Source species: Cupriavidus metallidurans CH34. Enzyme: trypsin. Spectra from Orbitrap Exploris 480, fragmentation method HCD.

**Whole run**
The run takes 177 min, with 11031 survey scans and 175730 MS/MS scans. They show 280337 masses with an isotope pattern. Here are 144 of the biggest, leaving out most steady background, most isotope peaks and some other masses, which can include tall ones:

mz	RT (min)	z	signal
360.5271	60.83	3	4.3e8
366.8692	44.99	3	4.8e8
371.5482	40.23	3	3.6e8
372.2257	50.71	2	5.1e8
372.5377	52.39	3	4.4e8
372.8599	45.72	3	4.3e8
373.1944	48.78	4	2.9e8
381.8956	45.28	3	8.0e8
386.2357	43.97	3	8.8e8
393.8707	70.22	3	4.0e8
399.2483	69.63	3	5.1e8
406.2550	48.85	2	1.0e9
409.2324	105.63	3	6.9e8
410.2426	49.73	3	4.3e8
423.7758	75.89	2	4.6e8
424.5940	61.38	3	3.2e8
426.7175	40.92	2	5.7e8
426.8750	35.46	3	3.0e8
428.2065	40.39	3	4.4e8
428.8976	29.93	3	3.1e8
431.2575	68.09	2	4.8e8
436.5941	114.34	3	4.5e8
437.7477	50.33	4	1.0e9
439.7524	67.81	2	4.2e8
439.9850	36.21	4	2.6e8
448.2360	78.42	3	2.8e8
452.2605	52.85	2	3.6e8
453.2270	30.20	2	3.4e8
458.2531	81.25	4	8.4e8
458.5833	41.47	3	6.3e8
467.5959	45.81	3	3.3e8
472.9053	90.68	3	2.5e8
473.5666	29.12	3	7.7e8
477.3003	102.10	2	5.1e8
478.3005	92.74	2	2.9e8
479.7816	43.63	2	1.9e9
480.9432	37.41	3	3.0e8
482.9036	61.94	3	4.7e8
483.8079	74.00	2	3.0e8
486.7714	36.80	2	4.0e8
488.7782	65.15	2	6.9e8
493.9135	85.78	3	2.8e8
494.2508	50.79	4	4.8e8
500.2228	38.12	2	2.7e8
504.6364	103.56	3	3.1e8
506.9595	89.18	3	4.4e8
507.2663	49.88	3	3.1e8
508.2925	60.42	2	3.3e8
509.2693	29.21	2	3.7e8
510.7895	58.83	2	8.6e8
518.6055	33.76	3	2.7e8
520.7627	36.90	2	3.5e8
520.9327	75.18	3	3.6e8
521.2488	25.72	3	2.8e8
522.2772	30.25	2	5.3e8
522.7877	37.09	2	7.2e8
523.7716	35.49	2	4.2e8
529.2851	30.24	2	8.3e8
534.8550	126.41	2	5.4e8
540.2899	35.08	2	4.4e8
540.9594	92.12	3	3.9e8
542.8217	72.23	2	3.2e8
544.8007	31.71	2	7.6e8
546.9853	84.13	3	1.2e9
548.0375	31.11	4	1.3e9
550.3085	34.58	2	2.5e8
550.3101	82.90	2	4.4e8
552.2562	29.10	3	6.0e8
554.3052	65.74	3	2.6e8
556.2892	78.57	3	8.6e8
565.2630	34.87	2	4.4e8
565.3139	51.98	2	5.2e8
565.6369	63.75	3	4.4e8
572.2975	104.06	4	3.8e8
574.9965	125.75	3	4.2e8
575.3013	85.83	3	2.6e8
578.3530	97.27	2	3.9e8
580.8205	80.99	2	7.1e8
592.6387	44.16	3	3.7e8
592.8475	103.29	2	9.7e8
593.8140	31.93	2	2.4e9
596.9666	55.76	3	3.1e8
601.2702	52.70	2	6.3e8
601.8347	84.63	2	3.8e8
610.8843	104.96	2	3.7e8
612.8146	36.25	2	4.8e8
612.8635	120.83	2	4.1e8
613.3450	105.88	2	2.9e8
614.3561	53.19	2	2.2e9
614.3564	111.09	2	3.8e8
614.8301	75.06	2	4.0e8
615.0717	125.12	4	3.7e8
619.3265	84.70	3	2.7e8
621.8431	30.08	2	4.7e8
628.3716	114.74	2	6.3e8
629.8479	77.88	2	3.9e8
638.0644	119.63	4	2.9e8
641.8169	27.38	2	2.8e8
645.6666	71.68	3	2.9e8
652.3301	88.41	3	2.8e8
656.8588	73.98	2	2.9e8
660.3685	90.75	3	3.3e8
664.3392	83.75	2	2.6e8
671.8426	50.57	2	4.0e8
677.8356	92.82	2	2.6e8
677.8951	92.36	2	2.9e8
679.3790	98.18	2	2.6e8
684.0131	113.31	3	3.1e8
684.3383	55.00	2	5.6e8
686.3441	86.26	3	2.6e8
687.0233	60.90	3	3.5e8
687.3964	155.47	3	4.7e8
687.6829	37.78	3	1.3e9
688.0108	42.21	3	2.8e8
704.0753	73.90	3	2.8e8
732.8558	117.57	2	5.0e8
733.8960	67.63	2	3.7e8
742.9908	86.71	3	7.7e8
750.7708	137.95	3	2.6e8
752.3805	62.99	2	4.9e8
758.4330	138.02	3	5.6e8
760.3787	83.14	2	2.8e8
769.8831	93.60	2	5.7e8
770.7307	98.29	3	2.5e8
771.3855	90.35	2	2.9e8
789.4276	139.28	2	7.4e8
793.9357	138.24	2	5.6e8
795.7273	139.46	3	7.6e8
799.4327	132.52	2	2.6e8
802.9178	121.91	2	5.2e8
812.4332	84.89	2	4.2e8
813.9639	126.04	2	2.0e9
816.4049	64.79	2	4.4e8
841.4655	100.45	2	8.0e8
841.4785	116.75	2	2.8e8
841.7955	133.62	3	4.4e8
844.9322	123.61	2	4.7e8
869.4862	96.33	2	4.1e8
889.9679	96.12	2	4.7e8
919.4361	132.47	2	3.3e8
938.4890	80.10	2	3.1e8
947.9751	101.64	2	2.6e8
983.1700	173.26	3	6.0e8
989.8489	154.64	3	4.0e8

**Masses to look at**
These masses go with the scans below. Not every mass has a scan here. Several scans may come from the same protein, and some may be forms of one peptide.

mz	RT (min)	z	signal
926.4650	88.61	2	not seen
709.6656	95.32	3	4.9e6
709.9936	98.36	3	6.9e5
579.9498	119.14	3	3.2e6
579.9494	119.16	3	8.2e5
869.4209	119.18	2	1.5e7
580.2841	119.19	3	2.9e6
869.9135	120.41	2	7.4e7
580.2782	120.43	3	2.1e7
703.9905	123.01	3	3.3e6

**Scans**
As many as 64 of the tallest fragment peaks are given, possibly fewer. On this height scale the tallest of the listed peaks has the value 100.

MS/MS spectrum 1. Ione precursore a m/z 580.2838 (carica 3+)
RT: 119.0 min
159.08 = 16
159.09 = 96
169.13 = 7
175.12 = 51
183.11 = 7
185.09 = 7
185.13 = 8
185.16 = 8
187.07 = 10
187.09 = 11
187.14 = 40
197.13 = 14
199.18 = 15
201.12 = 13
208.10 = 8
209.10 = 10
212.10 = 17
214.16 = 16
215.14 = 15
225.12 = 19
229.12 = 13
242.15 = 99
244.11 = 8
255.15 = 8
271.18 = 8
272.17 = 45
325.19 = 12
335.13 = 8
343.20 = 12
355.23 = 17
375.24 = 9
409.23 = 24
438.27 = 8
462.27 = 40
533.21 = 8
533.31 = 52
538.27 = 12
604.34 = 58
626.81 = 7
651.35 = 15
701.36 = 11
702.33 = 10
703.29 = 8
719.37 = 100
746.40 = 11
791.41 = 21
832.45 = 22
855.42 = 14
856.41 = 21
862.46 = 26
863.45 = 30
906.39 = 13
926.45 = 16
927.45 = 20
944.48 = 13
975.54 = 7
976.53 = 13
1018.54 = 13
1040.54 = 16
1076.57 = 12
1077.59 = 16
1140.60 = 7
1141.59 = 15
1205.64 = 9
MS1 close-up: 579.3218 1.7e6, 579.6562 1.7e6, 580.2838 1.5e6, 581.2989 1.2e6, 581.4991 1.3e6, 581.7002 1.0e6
Peptide candidates:
1. AAGWNGYWIDAASSLR isolated at M+1 (0.99)
From: Aspartate-semialdehyde dehydrogenase (asd, Q1LKH8)
Marked peaks:
| m/z | ion |
|---|---|
| 175.12 | y1 |
| 375.24 | y3 |
| 462.27 | y4 |
| 533.31 | y5 |
| 604.34 | y6 |
| 719.37 | y7 |
| 832.45 | y8 |
| 1018.54 | y9 |
| 906.39 | b8 |
| 271.18 | y2-NH3 |
| 701.36 | y7-H2O |
| 702.33 | y7-NH3 |
| 703.29 | b7-NH3 |
| 335.13 | internal NGY |
| 159.09 | Imm-W |

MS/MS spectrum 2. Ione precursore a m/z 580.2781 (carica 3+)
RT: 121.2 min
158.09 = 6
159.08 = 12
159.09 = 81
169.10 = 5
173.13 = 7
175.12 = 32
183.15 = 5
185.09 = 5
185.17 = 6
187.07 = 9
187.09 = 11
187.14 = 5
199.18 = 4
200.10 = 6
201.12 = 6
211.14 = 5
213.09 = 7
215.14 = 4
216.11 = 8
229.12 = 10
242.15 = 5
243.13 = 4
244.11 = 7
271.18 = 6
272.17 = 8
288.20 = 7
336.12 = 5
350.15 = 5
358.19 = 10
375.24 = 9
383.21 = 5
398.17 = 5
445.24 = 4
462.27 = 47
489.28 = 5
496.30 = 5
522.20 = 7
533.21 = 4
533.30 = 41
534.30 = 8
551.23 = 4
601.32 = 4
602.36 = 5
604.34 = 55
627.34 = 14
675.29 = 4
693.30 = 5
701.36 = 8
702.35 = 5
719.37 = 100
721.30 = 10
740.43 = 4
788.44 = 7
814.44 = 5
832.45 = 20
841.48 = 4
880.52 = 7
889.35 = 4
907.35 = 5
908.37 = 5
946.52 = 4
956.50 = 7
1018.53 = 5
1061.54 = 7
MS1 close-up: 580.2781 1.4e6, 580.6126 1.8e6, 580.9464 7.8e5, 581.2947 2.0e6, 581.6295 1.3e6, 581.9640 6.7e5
Peptide candidates:
1. AAGWN[+0.9840]GYWIDAASSLR (0.90)
From: Aspartate-semialdehyde dehydrogenase (asd, Q1LKH8)
Marked peaks:
| m/z | ion |
|---|---|
| 175.12 | y1 |
| 288.20 | y2 |
| 375.24 | y3 |
| 462.27 | y4 |
| 533.30 | y5 |
| 604.34 | y6 |
| 719.37 | y7 |
| 832.45 | y8 |
| 1018.53 | y9 |
| 200.10 | b3 |
| 721.30 | b7 |
| 158.09 | y1-NH3 |
| 271.18 | y2-NH3 |
| 445.24 | y4-NH3 |
| 701.36 | y7-H2O |
| 702.35 | y7-NH3 |
| 814.44 | y8-H2O |
| 889.35 | b8-H2O |
| 693.30 | a7 |
| 159.08 | internal AS |
| 173.13 | internal SL-CO |
| 187.07 | internal DA |
| 201.12 | internal SL |
| 216.11 | internal GW-CO |
| 229.12 | internal ID |
| 244.11 | internal GW |
| 336.12 | internal N[+0.9840]GY |
| 522.20 | internal WN[+0.9840]GY |
| 159.09 | Imm-W |

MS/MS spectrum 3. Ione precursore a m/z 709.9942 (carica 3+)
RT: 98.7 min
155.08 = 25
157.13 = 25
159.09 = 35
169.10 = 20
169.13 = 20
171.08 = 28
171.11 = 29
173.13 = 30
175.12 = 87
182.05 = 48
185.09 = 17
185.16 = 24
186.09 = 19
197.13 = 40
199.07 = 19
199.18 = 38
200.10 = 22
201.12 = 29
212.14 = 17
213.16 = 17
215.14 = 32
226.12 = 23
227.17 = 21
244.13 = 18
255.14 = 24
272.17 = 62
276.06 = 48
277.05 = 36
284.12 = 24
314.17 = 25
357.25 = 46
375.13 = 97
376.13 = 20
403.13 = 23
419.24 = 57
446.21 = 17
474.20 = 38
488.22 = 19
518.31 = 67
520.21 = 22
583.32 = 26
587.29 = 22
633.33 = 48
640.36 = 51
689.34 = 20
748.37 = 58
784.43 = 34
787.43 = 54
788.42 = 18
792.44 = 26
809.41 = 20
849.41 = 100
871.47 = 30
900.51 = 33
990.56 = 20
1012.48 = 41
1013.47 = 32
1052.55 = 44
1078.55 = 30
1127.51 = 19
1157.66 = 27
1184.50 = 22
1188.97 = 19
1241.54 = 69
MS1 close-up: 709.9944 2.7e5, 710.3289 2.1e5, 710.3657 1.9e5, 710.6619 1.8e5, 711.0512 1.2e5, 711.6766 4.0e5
Peptide candidates:
1. C[+57.0215]DVVLTAQGGDYTN[+0.9840]DVFPR (0.99)
From: Aspartate-semialdehyde dehydrogenase (asd, Q1LKH8)
Marked peaks:
| m/z | ion |
|---|---|
| 175.12 | y1 |
| 272.17 | y2 |
| 419.24 | y3 |
| 518.31 | y4 |
| 633.33 | y5 |
| 748.37 | y6 |
| 849.41 | y7 |
| 1012.48 | y8 |
| 1127.51 | y9 |
| 1184.50 | y10 |
| 1241.54 | y11 |
| 276.06 | b2 |
| 375.13 | b3 |
| 474.20 | b4 |
| 587.29 | b5 |
| 255.14 | y2-NH3 |
| 446.21 | a4 |
| 314.17 | internal DVV |

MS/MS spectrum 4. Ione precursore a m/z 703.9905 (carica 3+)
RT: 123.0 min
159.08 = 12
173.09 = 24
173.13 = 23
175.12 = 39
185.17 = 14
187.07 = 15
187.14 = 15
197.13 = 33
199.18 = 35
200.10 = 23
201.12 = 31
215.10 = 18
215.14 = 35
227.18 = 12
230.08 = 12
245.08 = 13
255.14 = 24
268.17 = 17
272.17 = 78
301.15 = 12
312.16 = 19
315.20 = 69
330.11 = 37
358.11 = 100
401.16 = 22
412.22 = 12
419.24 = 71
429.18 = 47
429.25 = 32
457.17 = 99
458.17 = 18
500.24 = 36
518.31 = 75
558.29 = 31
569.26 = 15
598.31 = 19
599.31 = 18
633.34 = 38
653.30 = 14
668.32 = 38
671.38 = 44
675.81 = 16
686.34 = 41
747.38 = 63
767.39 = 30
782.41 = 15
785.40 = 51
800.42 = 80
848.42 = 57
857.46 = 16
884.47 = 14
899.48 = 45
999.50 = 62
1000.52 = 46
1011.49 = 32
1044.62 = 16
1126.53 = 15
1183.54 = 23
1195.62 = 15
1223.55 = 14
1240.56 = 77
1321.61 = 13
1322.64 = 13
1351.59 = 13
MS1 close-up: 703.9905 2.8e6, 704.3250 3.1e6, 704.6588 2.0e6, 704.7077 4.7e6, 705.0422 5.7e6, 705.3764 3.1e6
Compared with scan 3, this peptide measures about 18.01 Da lighter. The peaks in common include scan 3's y1, y2, y3, y4 and y5.
Peptide candidates:
1. C[+39.9949]DVVLTAQGGDYTNDVFPR (0.70)
From: Aspartate-semialdehyde dehydrogenase (asd, Q1LKH8), if the peptide is right
Marked peaks:
| m/z | ion |
|---|---|
| 175.12 | y1 |
| 272.17 | y2 |
| 419.24 | y3 |
| 518.31 | y4 |
| 633.34 | y5 |
| 747.38 | y6 |
| 848.42 | y7 |
| 1011.49 | y8 |
| 1126.53 | y9 |
| 1183.54 | y10 |
| 1240.56 | y11 |
| 358.11 | b3 |
| 457.17 | b4 |
| 255.14 | y2-NH3 |
| 1351.59 | y12-NH3 |
| 675.81 | y12-H2O++ |
| 653.30 | b6-H2O |
| 330.11 | a3 |
| 429.18 | a4 |
| 173.09 | internal TA |
| 187.14 | internal LT-CO |
| 197.13 | internal LT-H2O |
| 200.10 | internal AQ |
| 215.10 | internal DV |
| 215.14 | internal LT |
| 230.08 | internal ND |
| 301.15 | internal TAQ |

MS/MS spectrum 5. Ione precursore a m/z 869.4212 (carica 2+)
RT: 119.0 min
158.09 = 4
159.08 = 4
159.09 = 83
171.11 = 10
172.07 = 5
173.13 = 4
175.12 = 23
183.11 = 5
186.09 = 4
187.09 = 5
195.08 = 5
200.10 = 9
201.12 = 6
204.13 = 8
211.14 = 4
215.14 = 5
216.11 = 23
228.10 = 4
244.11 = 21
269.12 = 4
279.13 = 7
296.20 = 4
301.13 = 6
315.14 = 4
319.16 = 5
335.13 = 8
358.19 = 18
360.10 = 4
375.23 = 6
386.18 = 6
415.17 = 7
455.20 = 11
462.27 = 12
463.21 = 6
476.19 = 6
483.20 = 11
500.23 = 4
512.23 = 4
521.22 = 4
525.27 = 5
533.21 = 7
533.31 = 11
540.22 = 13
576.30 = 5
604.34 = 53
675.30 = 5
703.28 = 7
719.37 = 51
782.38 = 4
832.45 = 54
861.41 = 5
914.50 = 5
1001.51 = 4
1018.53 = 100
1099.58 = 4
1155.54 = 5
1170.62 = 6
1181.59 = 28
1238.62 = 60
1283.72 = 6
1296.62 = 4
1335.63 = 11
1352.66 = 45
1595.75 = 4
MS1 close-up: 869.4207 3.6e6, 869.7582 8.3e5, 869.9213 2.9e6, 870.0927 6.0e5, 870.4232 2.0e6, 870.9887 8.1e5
Compared with scan 2, this peptide measures about 0.98 Da lighter. The peaks in common include scan 2's y1, y3, y4, y5, y6, y7, y8 and y9.
Peptide candidates:
1. AAGWNGYWIDAASSLR (0.99)
From: Aspartate-semialdehyde dehydrogenase (asd, Q1LKH8)
Marked peaks:
| m/z | ion |
|---|---|
| 175.12 | y1 |
| 375.23 | y3 |
| 462.27 | y4 |
| 533.31 | y5 |
| 604.34 | y6 |
| 719.37 | y7 |
| 832.45 | y8 |
| 1018.53 | y9 |
| 1181.59 | y10 |
| 1238.62 | y11 |
| 1352.66 | y12 |
| 1595.75 | y14 |
| 200.10 | b3 |
| 386.18 | b4 |
| 500.23 | b5 |
| 158.09 | y1-NH3 |
| 1001.51 | y9-NH3 |
| 1335.63 | y12-NH3 |
| 483.20 | b5-NH3 |
| 540.22 | b6-NH3 |
| 703.28 | b7-NH3 |
| 159.08 | internal AS |
| 172.07 | internal NG |
| 173.13 | internal SL-CO |
| 183.11 | internal SL-H2O |
| 201.12 | internal SL |
| 216.11 | internal GW-CO |
| 244.11 | internal GW |
| 301.13 | internal WN |
| 315.14 | internal AGW |
| 335.13 | internal NGY |
| 415.17 | internal GWNG |
| 159.09 | Imm-W |

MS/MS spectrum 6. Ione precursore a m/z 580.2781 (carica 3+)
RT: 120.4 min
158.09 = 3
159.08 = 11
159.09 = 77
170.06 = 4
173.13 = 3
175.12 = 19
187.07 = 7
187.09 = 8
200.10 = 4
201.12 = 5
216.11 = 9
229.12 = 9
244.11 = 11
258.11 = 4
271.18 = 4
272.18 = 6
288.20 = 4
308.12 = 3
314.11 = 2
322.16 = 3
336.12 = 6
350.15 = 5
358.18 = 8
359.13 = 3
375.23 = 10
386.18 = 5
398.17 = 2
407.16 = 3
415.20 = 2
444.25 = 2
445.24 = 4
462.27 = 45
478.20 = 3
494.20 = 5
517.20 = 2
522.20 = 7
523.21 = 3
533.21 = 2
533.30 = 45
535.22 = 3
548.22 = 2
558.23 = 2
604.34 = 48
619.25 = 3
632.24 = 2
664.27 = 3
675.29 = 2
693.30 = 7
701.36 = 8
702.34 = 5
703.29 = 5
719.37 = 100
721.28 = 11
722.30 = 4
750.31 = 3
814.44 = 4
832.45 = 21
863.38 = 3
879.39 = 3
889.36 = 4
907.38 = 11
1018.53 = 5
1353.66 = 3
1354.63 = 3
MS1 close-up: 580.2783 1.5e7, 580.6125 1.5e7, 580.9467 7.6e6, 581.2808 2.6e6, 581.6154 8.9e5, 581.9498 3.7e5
Same precursor as scan 2. Shared peaks include scan 2's y2, y3, y4, y5, y6, y7, y8 and y9.
Peptide candidates:
1. AAGWN[+0.9840]GYWIDAASSLR (0.98)
From: Aspartate-semialdehyde dehydrogenase (asd, Q1LKH8)
Marked peaks:
| m/z | ion |
|---|---|
| 175.12 | y1 |
| 288.20 | y2 |
| 375.23 | y3 |
| 462.27 | y4 |
| 533.30 | y5 |
| 604.34 | y6 |
| 719.37 | y7 |
| 832.45 | y8 |
| 1018.53 | y9 |
| 200.10 | b3 |
| 386.18 | b4 |
| 558.23 | b6 |
| 907.38 | b8 |
| 158.09 | y1-NH3 |
| 271.18 | y2-NH3 |
| 444.25 | y4-H2O |
| 445.24 | y4-NH3 |
| 701.36 | y7-H2O |
| 702.34 | y7-NH3 |
| 814.44 | y8-H2O |
| 889.36 | b8-H2O |
| 358.18 | a4 |
| 159.08 | internal AS |
| 173.13 | internal SL-CO |
| 201.12 | internal SL |
| 216.11 | internal GW-CO |
| 229.12 | internal ID |
| 244.11 | internal GW |
| 258.11 | internal DAA |
| 322.16 | internal YW-CO |
| 336.12 | internal N[+0.9840]GY |
| 350.15 | internal YW |
| 359.13 | internal GWN[+0.9840] |
| 415.20 | internal WID |
| 522.20 | internal WN[+0.9840]GY |
| 159.09 | Imm-W |

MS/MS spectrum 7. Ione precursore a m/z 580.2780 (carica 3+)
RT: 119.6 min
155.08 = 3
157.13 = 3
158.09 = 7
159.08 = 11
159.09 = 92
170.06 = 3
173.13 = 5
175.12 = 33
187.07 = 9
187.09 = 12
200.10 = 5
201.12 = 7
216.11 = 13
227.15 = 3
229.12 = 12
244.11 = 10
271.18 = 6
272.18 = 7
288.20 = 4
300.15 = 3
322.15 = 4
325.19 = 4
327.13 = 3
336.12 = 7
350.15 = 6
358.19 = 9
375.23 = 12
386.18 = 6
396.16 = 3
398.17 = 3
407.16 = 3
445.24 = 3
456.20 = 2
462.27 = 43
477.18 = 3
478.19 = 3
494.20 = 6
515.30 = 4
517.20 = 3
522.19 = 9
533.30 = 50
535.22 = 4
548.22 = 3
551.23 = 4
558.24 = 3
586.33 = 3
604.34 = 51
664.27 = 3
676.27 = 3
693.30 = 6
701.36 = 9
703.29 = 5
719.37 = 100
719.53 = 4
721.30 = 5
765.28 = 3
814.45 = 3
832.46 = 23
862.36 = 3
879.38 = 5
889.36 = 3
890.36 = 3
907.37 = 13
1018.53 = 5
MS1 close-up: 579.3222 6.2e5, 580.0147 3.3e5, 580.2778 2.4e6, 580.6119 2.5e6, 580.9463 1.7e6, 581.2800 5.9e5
Same precursor as scan 2, but 2 min earlier. Shared peaks include that scan's y2, y3, y4, y5, y6, y7, y8 and y9.
Peptide candidates:
1. AAGWN[+0.9840]GYWIDAASSLR (0.95)
From: Aspartate-semialdehyde dehydrogenase (asd, Q1LKH8)
Marked peaks:
| m/z | ion |
|---|---|
| 175.12 | y1 |
| 288.20 | y2 |
| 375.23 | y3 |
| 462.27 | y4 |
| 533.30 | y5 |
| 604.34 | y6 |
| 719.37 | y7 |
| 832.46 | y8 |
| 1018.53 | y9 |
| 200.10 | b3 |
| 386.18 | b4 |
| 558.24 | b6 |
| 721.30 | b7 |
| 907.37 | b8 |
| 158.09 | y1-NH3 |
| 271.18 | y2-NH3 |
| 445.24 | y4-NH3 |
| 515.30 | y5-H2O |
| 586.33 | y6-H2O |
| 701.36 | y7-H2O |
| 814.45 | y8-H2O |
| 703.29 | b7-H2O |
| 889.36 | b8-H2O |
| 358.19 | a4 |
| 693.30 | a7 |
| 879.38 | a8 |
| 159.08 | internal AS |
| 173.13 | internal SL-CO |
| 187.07 | internal DA |
| 201.12 | internal SL |
| 216.11 | internal GW-CO |
| 229.12 | internal ID |
| 244.11 | internal GW |
| 300.15 | internal IDA |
| 322.15 | internal YW-CO |
| 336.12 | internal N[+0.9840]GY |
| 350.15 | internal YW |
| 159.09 | Imm-W |
| 890.36 | b8-H2O iso1 |

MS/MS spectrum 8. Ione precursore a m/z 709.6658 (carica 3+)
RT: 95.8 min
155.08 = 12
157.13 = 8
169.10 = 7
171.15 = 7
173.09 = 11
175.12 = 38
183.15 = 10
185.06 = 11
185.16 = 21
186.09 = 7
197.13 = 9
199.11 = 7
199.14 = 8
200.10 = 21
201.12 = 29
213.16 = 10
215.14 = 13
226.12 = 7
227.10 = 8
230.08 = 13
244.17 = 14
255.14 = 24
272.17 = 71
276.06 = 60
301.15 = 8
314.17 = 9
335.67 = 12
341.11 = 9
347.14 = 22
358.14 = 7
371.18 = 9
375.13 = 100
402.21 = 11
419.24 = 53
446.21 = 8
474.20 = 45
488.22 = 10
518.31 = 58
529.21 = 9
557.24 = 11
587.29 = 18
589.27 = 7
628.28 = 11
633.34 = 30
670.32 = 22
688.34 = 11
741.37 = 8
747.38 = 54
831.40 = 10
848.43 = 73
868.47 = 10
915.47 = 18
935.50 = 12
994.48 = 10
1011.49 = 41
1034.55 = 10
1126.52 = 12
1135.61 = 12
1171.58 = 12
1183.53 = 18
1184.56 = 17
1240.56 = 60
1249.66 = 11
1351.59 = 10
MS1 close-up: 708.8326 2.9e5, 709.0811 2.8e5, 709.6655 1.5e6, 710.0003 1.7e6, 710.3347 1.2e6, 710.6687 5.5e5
Compared with scan 3, the neutral mass is about 0.99 Da lighter. Shared peaks include that scan's b3, b4, b5, y1, y2, y3, y4 and y5. Shifted by that mass: that scan's y6 to 747.38, y7 to 848.43, y8 to 1011.49, y9 to 1126.52, y10 to 1183.53.
Peptide candidates:
1. C[+57.0215]DVVLTAQGGDYTNDVFPR (0.99)
From: Aspartate-semialdehyde dehydrogenase (asd, Q1LKH8)
Marked peaks:
| m/z | ion |
|---|---|
| 175.12 | y1 |
| 272.17 | y2 |
| 419.24 | y3 |
| 518.31 | y4 |
| 633.34 | y5 |
| 747.38 | y6 |
| 848.43 | y7 |
| 1011.49 | y8 |
| 1126.52 | y9 |
| 1183.53 | y10 |
| 1240.56 | y11 |
| 276.06 | b2 |
| 375.13 | b3 |
| 474.20 | b4 |
| 587.29 | b5 |
| 688.34 | b6 |
| 255.14 | y2-NH3 |
| 402.21 | y3-NH3 |
| 831.40 | y7-NH3 |
| 1351.59 | y12-NH3 |
| 670.32 | b6-H2O |
| 347.14 | a3 |
| 155.08 | internal TA-H2O |
| 171.15 | internal VV-CO |
| 173.09 | internal TA |
| 185.16 | internal VL-CO |
| 186.09 | internal QG |
| 197.13 | internal LT-H2O |
| 199.14 | internal VV |
| 200.10 | internal AQ |
| 213.16 | internal VL |
| 215.14 | internal LT |
| 230.08 | internal ND |
| 301.15 | internal TAQ |
| 314.17 | internal DVV |
| 358.14 | internal QGGD |

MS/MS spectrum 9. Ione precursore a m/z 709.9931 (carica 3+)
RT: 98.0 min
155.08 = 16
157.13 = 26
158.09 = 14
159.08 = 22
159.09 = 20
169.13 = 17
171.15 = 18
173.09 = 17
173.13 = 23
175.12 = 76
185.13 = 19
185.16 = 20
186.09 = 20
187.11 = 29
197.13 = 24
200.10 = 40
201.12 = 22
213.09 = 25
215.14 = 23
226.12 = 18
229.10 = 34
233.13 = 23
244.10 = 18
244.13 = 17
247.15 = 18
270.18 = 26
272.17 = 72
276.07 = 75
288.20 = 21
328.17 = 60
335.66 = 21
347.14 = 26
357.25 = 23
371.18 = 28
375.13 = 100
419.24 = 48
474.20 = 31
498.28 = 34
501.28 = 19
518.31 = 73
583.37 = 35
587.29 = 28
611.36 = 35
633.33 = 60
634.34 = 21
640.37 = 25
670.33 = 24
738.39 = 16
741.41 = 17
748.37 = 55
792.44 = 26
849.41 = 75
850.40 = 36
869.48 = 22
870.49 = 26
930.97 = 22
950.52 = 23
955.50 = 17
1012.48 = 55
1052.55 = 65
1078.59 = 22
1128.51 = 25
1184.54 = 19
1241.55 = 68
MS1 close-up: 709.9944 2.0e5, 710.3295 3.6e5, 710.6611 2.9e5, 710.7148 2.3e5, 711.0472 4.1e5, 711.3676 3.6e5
Same precursor as scan 3. Recurring here: scan 3's y2, y3, y4, y5, y6, y7, y8 and y11.
Peptide candidates:
1. C[+57.0215]DVVLTAQGGDYTN[+0.9840]DVFPR (0.99)
From: Aspartate-semialdehyde dehydrogenase (asd, Q1LKH8)
Marked peaks:
| m/z | ion |
|---|---|
| 175.12 | y1 |
| 272.17 | y2 |
| 419.24 | y3 |
| 518.31 | y4 |
| 633.33 | y5 |
| 748.37 | y6 |
| 849.41 | y7 |
| 1012.48 | y8 |
| 1184.54 | y10 |
| 1241.55 | y11 |
| 276.07 | b2 |
| 375.13 | b3 |
| 474.20 | b4 |
| 587.29 | b5 |
| 158.09 | y1-NH3 |
| 501.28 | y4-NH3 |
| 670.33 | b6-H2O |
| 347.14 | a3 |
| 155.08 | internal TA-H2O |
| 173.09 | internal TA |
| 186.09 | internal QG |
| 197.13 | internal LT-H2O |
| 200.10 | internal AQ |
| 215.14 | internal LT |

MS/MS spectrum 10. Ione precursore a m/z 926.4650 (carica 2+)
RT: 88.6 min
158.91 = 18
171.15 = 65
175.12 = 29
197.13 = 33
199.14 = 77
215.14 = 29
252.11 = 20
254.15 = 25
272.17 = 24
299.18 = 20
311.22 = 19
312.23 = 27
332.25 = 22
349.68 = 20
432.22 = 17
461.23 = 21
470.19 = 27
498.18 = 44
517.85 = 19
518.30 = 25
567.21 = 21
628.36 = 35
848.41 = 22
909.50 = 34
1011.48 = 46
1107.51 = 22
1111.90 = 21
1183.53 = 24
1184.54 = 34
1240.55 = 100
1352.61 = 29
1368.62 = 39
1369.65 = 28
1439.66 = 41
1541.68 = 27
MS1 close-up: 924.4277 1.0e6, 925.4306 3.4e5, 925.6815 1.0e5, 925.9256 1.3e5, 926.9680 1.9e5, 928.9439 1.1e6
Relative to scan 8, this peptide measures about 275.06 Da lighter. Shared peaks include that scan's y1, y2, y4, y7, y8, y10 and y11. Moved by the same mass: scan 8's b4 to 199.14 (b2 here), b5 to 312.23 (b3 here).
Peptide candidates:
1. VVLTAQGGDYTNDVFPR (0.99)
From: Aspartate-semialdehyde dehydrogenase (asd, Q1LKH8)
Marked peaks:
| m/z | ion |
|---|---|
| 175.12 | y1 |
| 272.17 | y2 |
| 518.30 | y4 |
| 848.41 | y7 |
| 1011.48 | y8 |
| 1183.53 | y10 |
| 1240.55 | y11 |
| 1368.62 | y12 |
| 1439.66 | y13 |
| 199.14 | b2 |
| 312.23 | b3 |
| 171.15 | a2 |
| 197.13 | internal LT-H2O |
| 215.14 | internal LT |
| 1184.54 | y10 iso1 |

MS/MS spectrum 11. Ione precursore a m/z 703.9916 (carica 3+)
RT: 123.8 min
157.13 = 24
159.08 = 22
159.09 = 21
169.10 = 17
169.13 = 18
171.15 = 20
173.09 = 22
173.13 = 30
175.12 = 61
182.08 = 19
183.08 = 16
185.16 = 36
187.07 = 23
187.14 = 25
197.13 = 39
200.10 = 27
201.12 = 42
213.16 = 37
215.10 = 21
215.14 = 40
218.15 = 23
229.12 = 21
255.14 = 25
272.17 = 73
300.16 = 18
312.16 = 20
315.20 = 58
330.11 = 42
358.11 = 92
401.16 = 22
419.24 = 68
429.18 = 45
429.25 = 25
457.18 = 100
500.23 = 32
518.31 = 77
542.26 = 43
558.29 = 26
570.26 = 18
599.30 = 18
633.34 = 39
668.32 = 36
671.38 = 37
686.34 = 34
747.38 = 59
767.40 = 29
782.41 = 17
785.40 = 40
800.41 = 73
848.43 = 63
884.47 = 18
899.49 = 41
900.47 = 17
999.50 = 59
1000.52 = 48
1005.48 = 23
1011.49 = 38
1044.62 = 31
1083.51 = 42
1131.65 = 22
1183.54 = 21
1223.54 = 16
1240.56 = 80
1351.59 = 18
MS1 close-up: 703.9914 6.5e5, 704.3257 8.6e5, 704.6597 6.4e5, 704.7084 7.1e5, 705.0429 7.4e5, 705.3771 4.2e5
Relative to scan 8, the neutral mass is about 17.02 Da lighter. Recurring here: that scan's y3, y4, y5, y6, y7, y8, y10 and y11. Moved by the same mass: scan 8's b3 to 358.11, b4 to 457.18, b5 to 570.26.
Peptide candidates:
1. C[+39.9949]DVVLTAQGGDYTNDVFPR (0.70)
From: Aspartate-semialdehyde dehydrogenase (asd, Q1LKH8), if the peptide is right
Marked peaks:
| m/z | ion |
|---|---|
| 175.12 | y1 |
| 272.17 | y2 |
| 419.24 | y3 |
| 518.31 | y4 |
| 633.34 | y5 |
| 747.38 | y6 |
| 848.43 | y7 |
| 1011.49 | y8 |
| 1183.54 | y10 |
| 1240.56 | y11 |
| 358.11 | b3 |
| 457.18 | b4 |
| 570.26 | b5 |
| 255.14 | y2-NH3 |
| 1223.54 | y11-NH3 |
| 1351.59 | y12-NH3 |
| 330.11 | a3 |
| 429.18 | a4 |
| 542.26 | a5 |

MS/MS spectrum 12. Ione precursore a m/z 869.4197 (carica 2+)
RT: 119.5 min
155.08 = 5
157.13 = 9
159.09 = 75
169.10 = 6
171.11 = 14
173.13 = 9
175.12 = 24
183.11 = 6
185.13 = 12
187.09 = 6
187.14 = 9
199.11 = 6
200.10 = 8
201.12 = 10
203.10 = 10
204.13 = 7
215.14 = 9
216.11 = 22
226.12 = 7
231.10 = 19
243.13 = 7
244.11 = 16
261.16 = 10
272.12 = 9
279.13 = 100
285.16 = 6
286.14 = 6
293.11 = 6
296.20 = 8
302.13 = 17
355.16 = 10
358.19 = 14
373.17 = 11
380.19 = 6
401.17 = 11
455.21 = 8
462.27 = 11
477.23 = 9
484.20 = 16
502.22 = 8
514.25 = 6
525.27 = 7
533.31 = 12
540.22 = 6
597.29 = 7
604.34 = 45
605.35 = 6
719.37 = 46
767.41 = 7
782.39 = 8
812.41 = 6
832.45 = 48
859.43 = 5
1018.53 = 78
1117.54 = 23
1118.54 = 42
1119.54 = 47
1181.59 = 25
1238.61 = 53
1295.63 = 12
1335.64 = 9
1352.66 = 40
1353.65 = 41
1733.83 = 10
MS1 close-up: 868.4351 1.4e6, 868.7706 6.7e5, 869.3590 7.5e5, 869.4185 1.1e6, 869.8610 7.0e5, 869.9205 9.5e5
The same precursor as scan 5. The peaks in common include that scan's y5, y6, y7, y8, y9, y10, y11 and y12.
Peptide candidates:
1. AAGWNGYWIDAASSLR (0.99)
From: Aspartate-semialdehyde dehydrogenase (asd, Q1LKH8)
Marked peaks:
| m/z | ion |
|---|---|
| 175.12 | y1 |
| 462.27 | y4 |
| 533.31 | y5 |
| 604.34 | y6 |
| 719.37 | y7 |
| 832.45 | y8 |
| 1018.53 | y9 |
| 1181.59 | y10 |
| 1238.61 | y11 |
| 1352.66 | y12 |
| 200.10 | b3 |
| 1335.64 | y12-NH3 |
| 540.22 | b6-NH3 |
| 173.13 | internal SL-CO |
| 183.11 | internal SL-H2O |
| 201.12 | internal SL |
| 216.11 | internal GW-CO |
| 244.11 | internal GW |
| 159.09 | Imm-W |
| 1353.65 | y12 iso1 |

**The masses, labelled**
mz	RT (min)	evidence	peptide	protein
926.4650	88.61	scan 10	VVLTAQGGDYTNDVFPR	asd
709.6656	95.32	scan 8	C[+57.0215]DVVLTAQGGDYTNDVFPR	asd
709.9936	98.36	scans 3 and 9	C[+57.0215]DVVLTAQGGDYTN[+0.9840]DVFPR	asd
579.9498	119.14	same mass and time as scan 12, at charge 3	AAGWNGYWIDAASSLR	asd
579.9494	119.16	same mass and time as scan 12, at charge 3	AAGWNGYWIDAASSLR	asd
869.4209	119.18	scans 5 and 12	AAGWNGYWIDAASSLR	asd
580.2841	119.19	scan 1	AAGWNGYWIDAASSLR isolated at M+1	asd
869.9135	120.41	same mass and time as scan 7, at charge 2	AAGWN[+0.9840]GYWIDAASSLR	asd
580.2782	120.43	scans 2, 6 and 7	AAGWN[+0.9840]GYWIDAASSLR	asd
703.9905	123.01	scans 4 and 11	C[+39.9949]DVVLTAQGGDYTNDVFPR (uncertain)	asd, if the peptide is right

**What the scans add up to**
- Scans 1, 2, 3, 5, 6, 7, 8, 9, 10 and 12: 3 peptides of Aspartate-semialdehyde dehydrogenase (asd, Q1LKH8). These scans cover residues 65-83 and 86-101 of its 378 residues. Scans 4 and 11 may belong here too.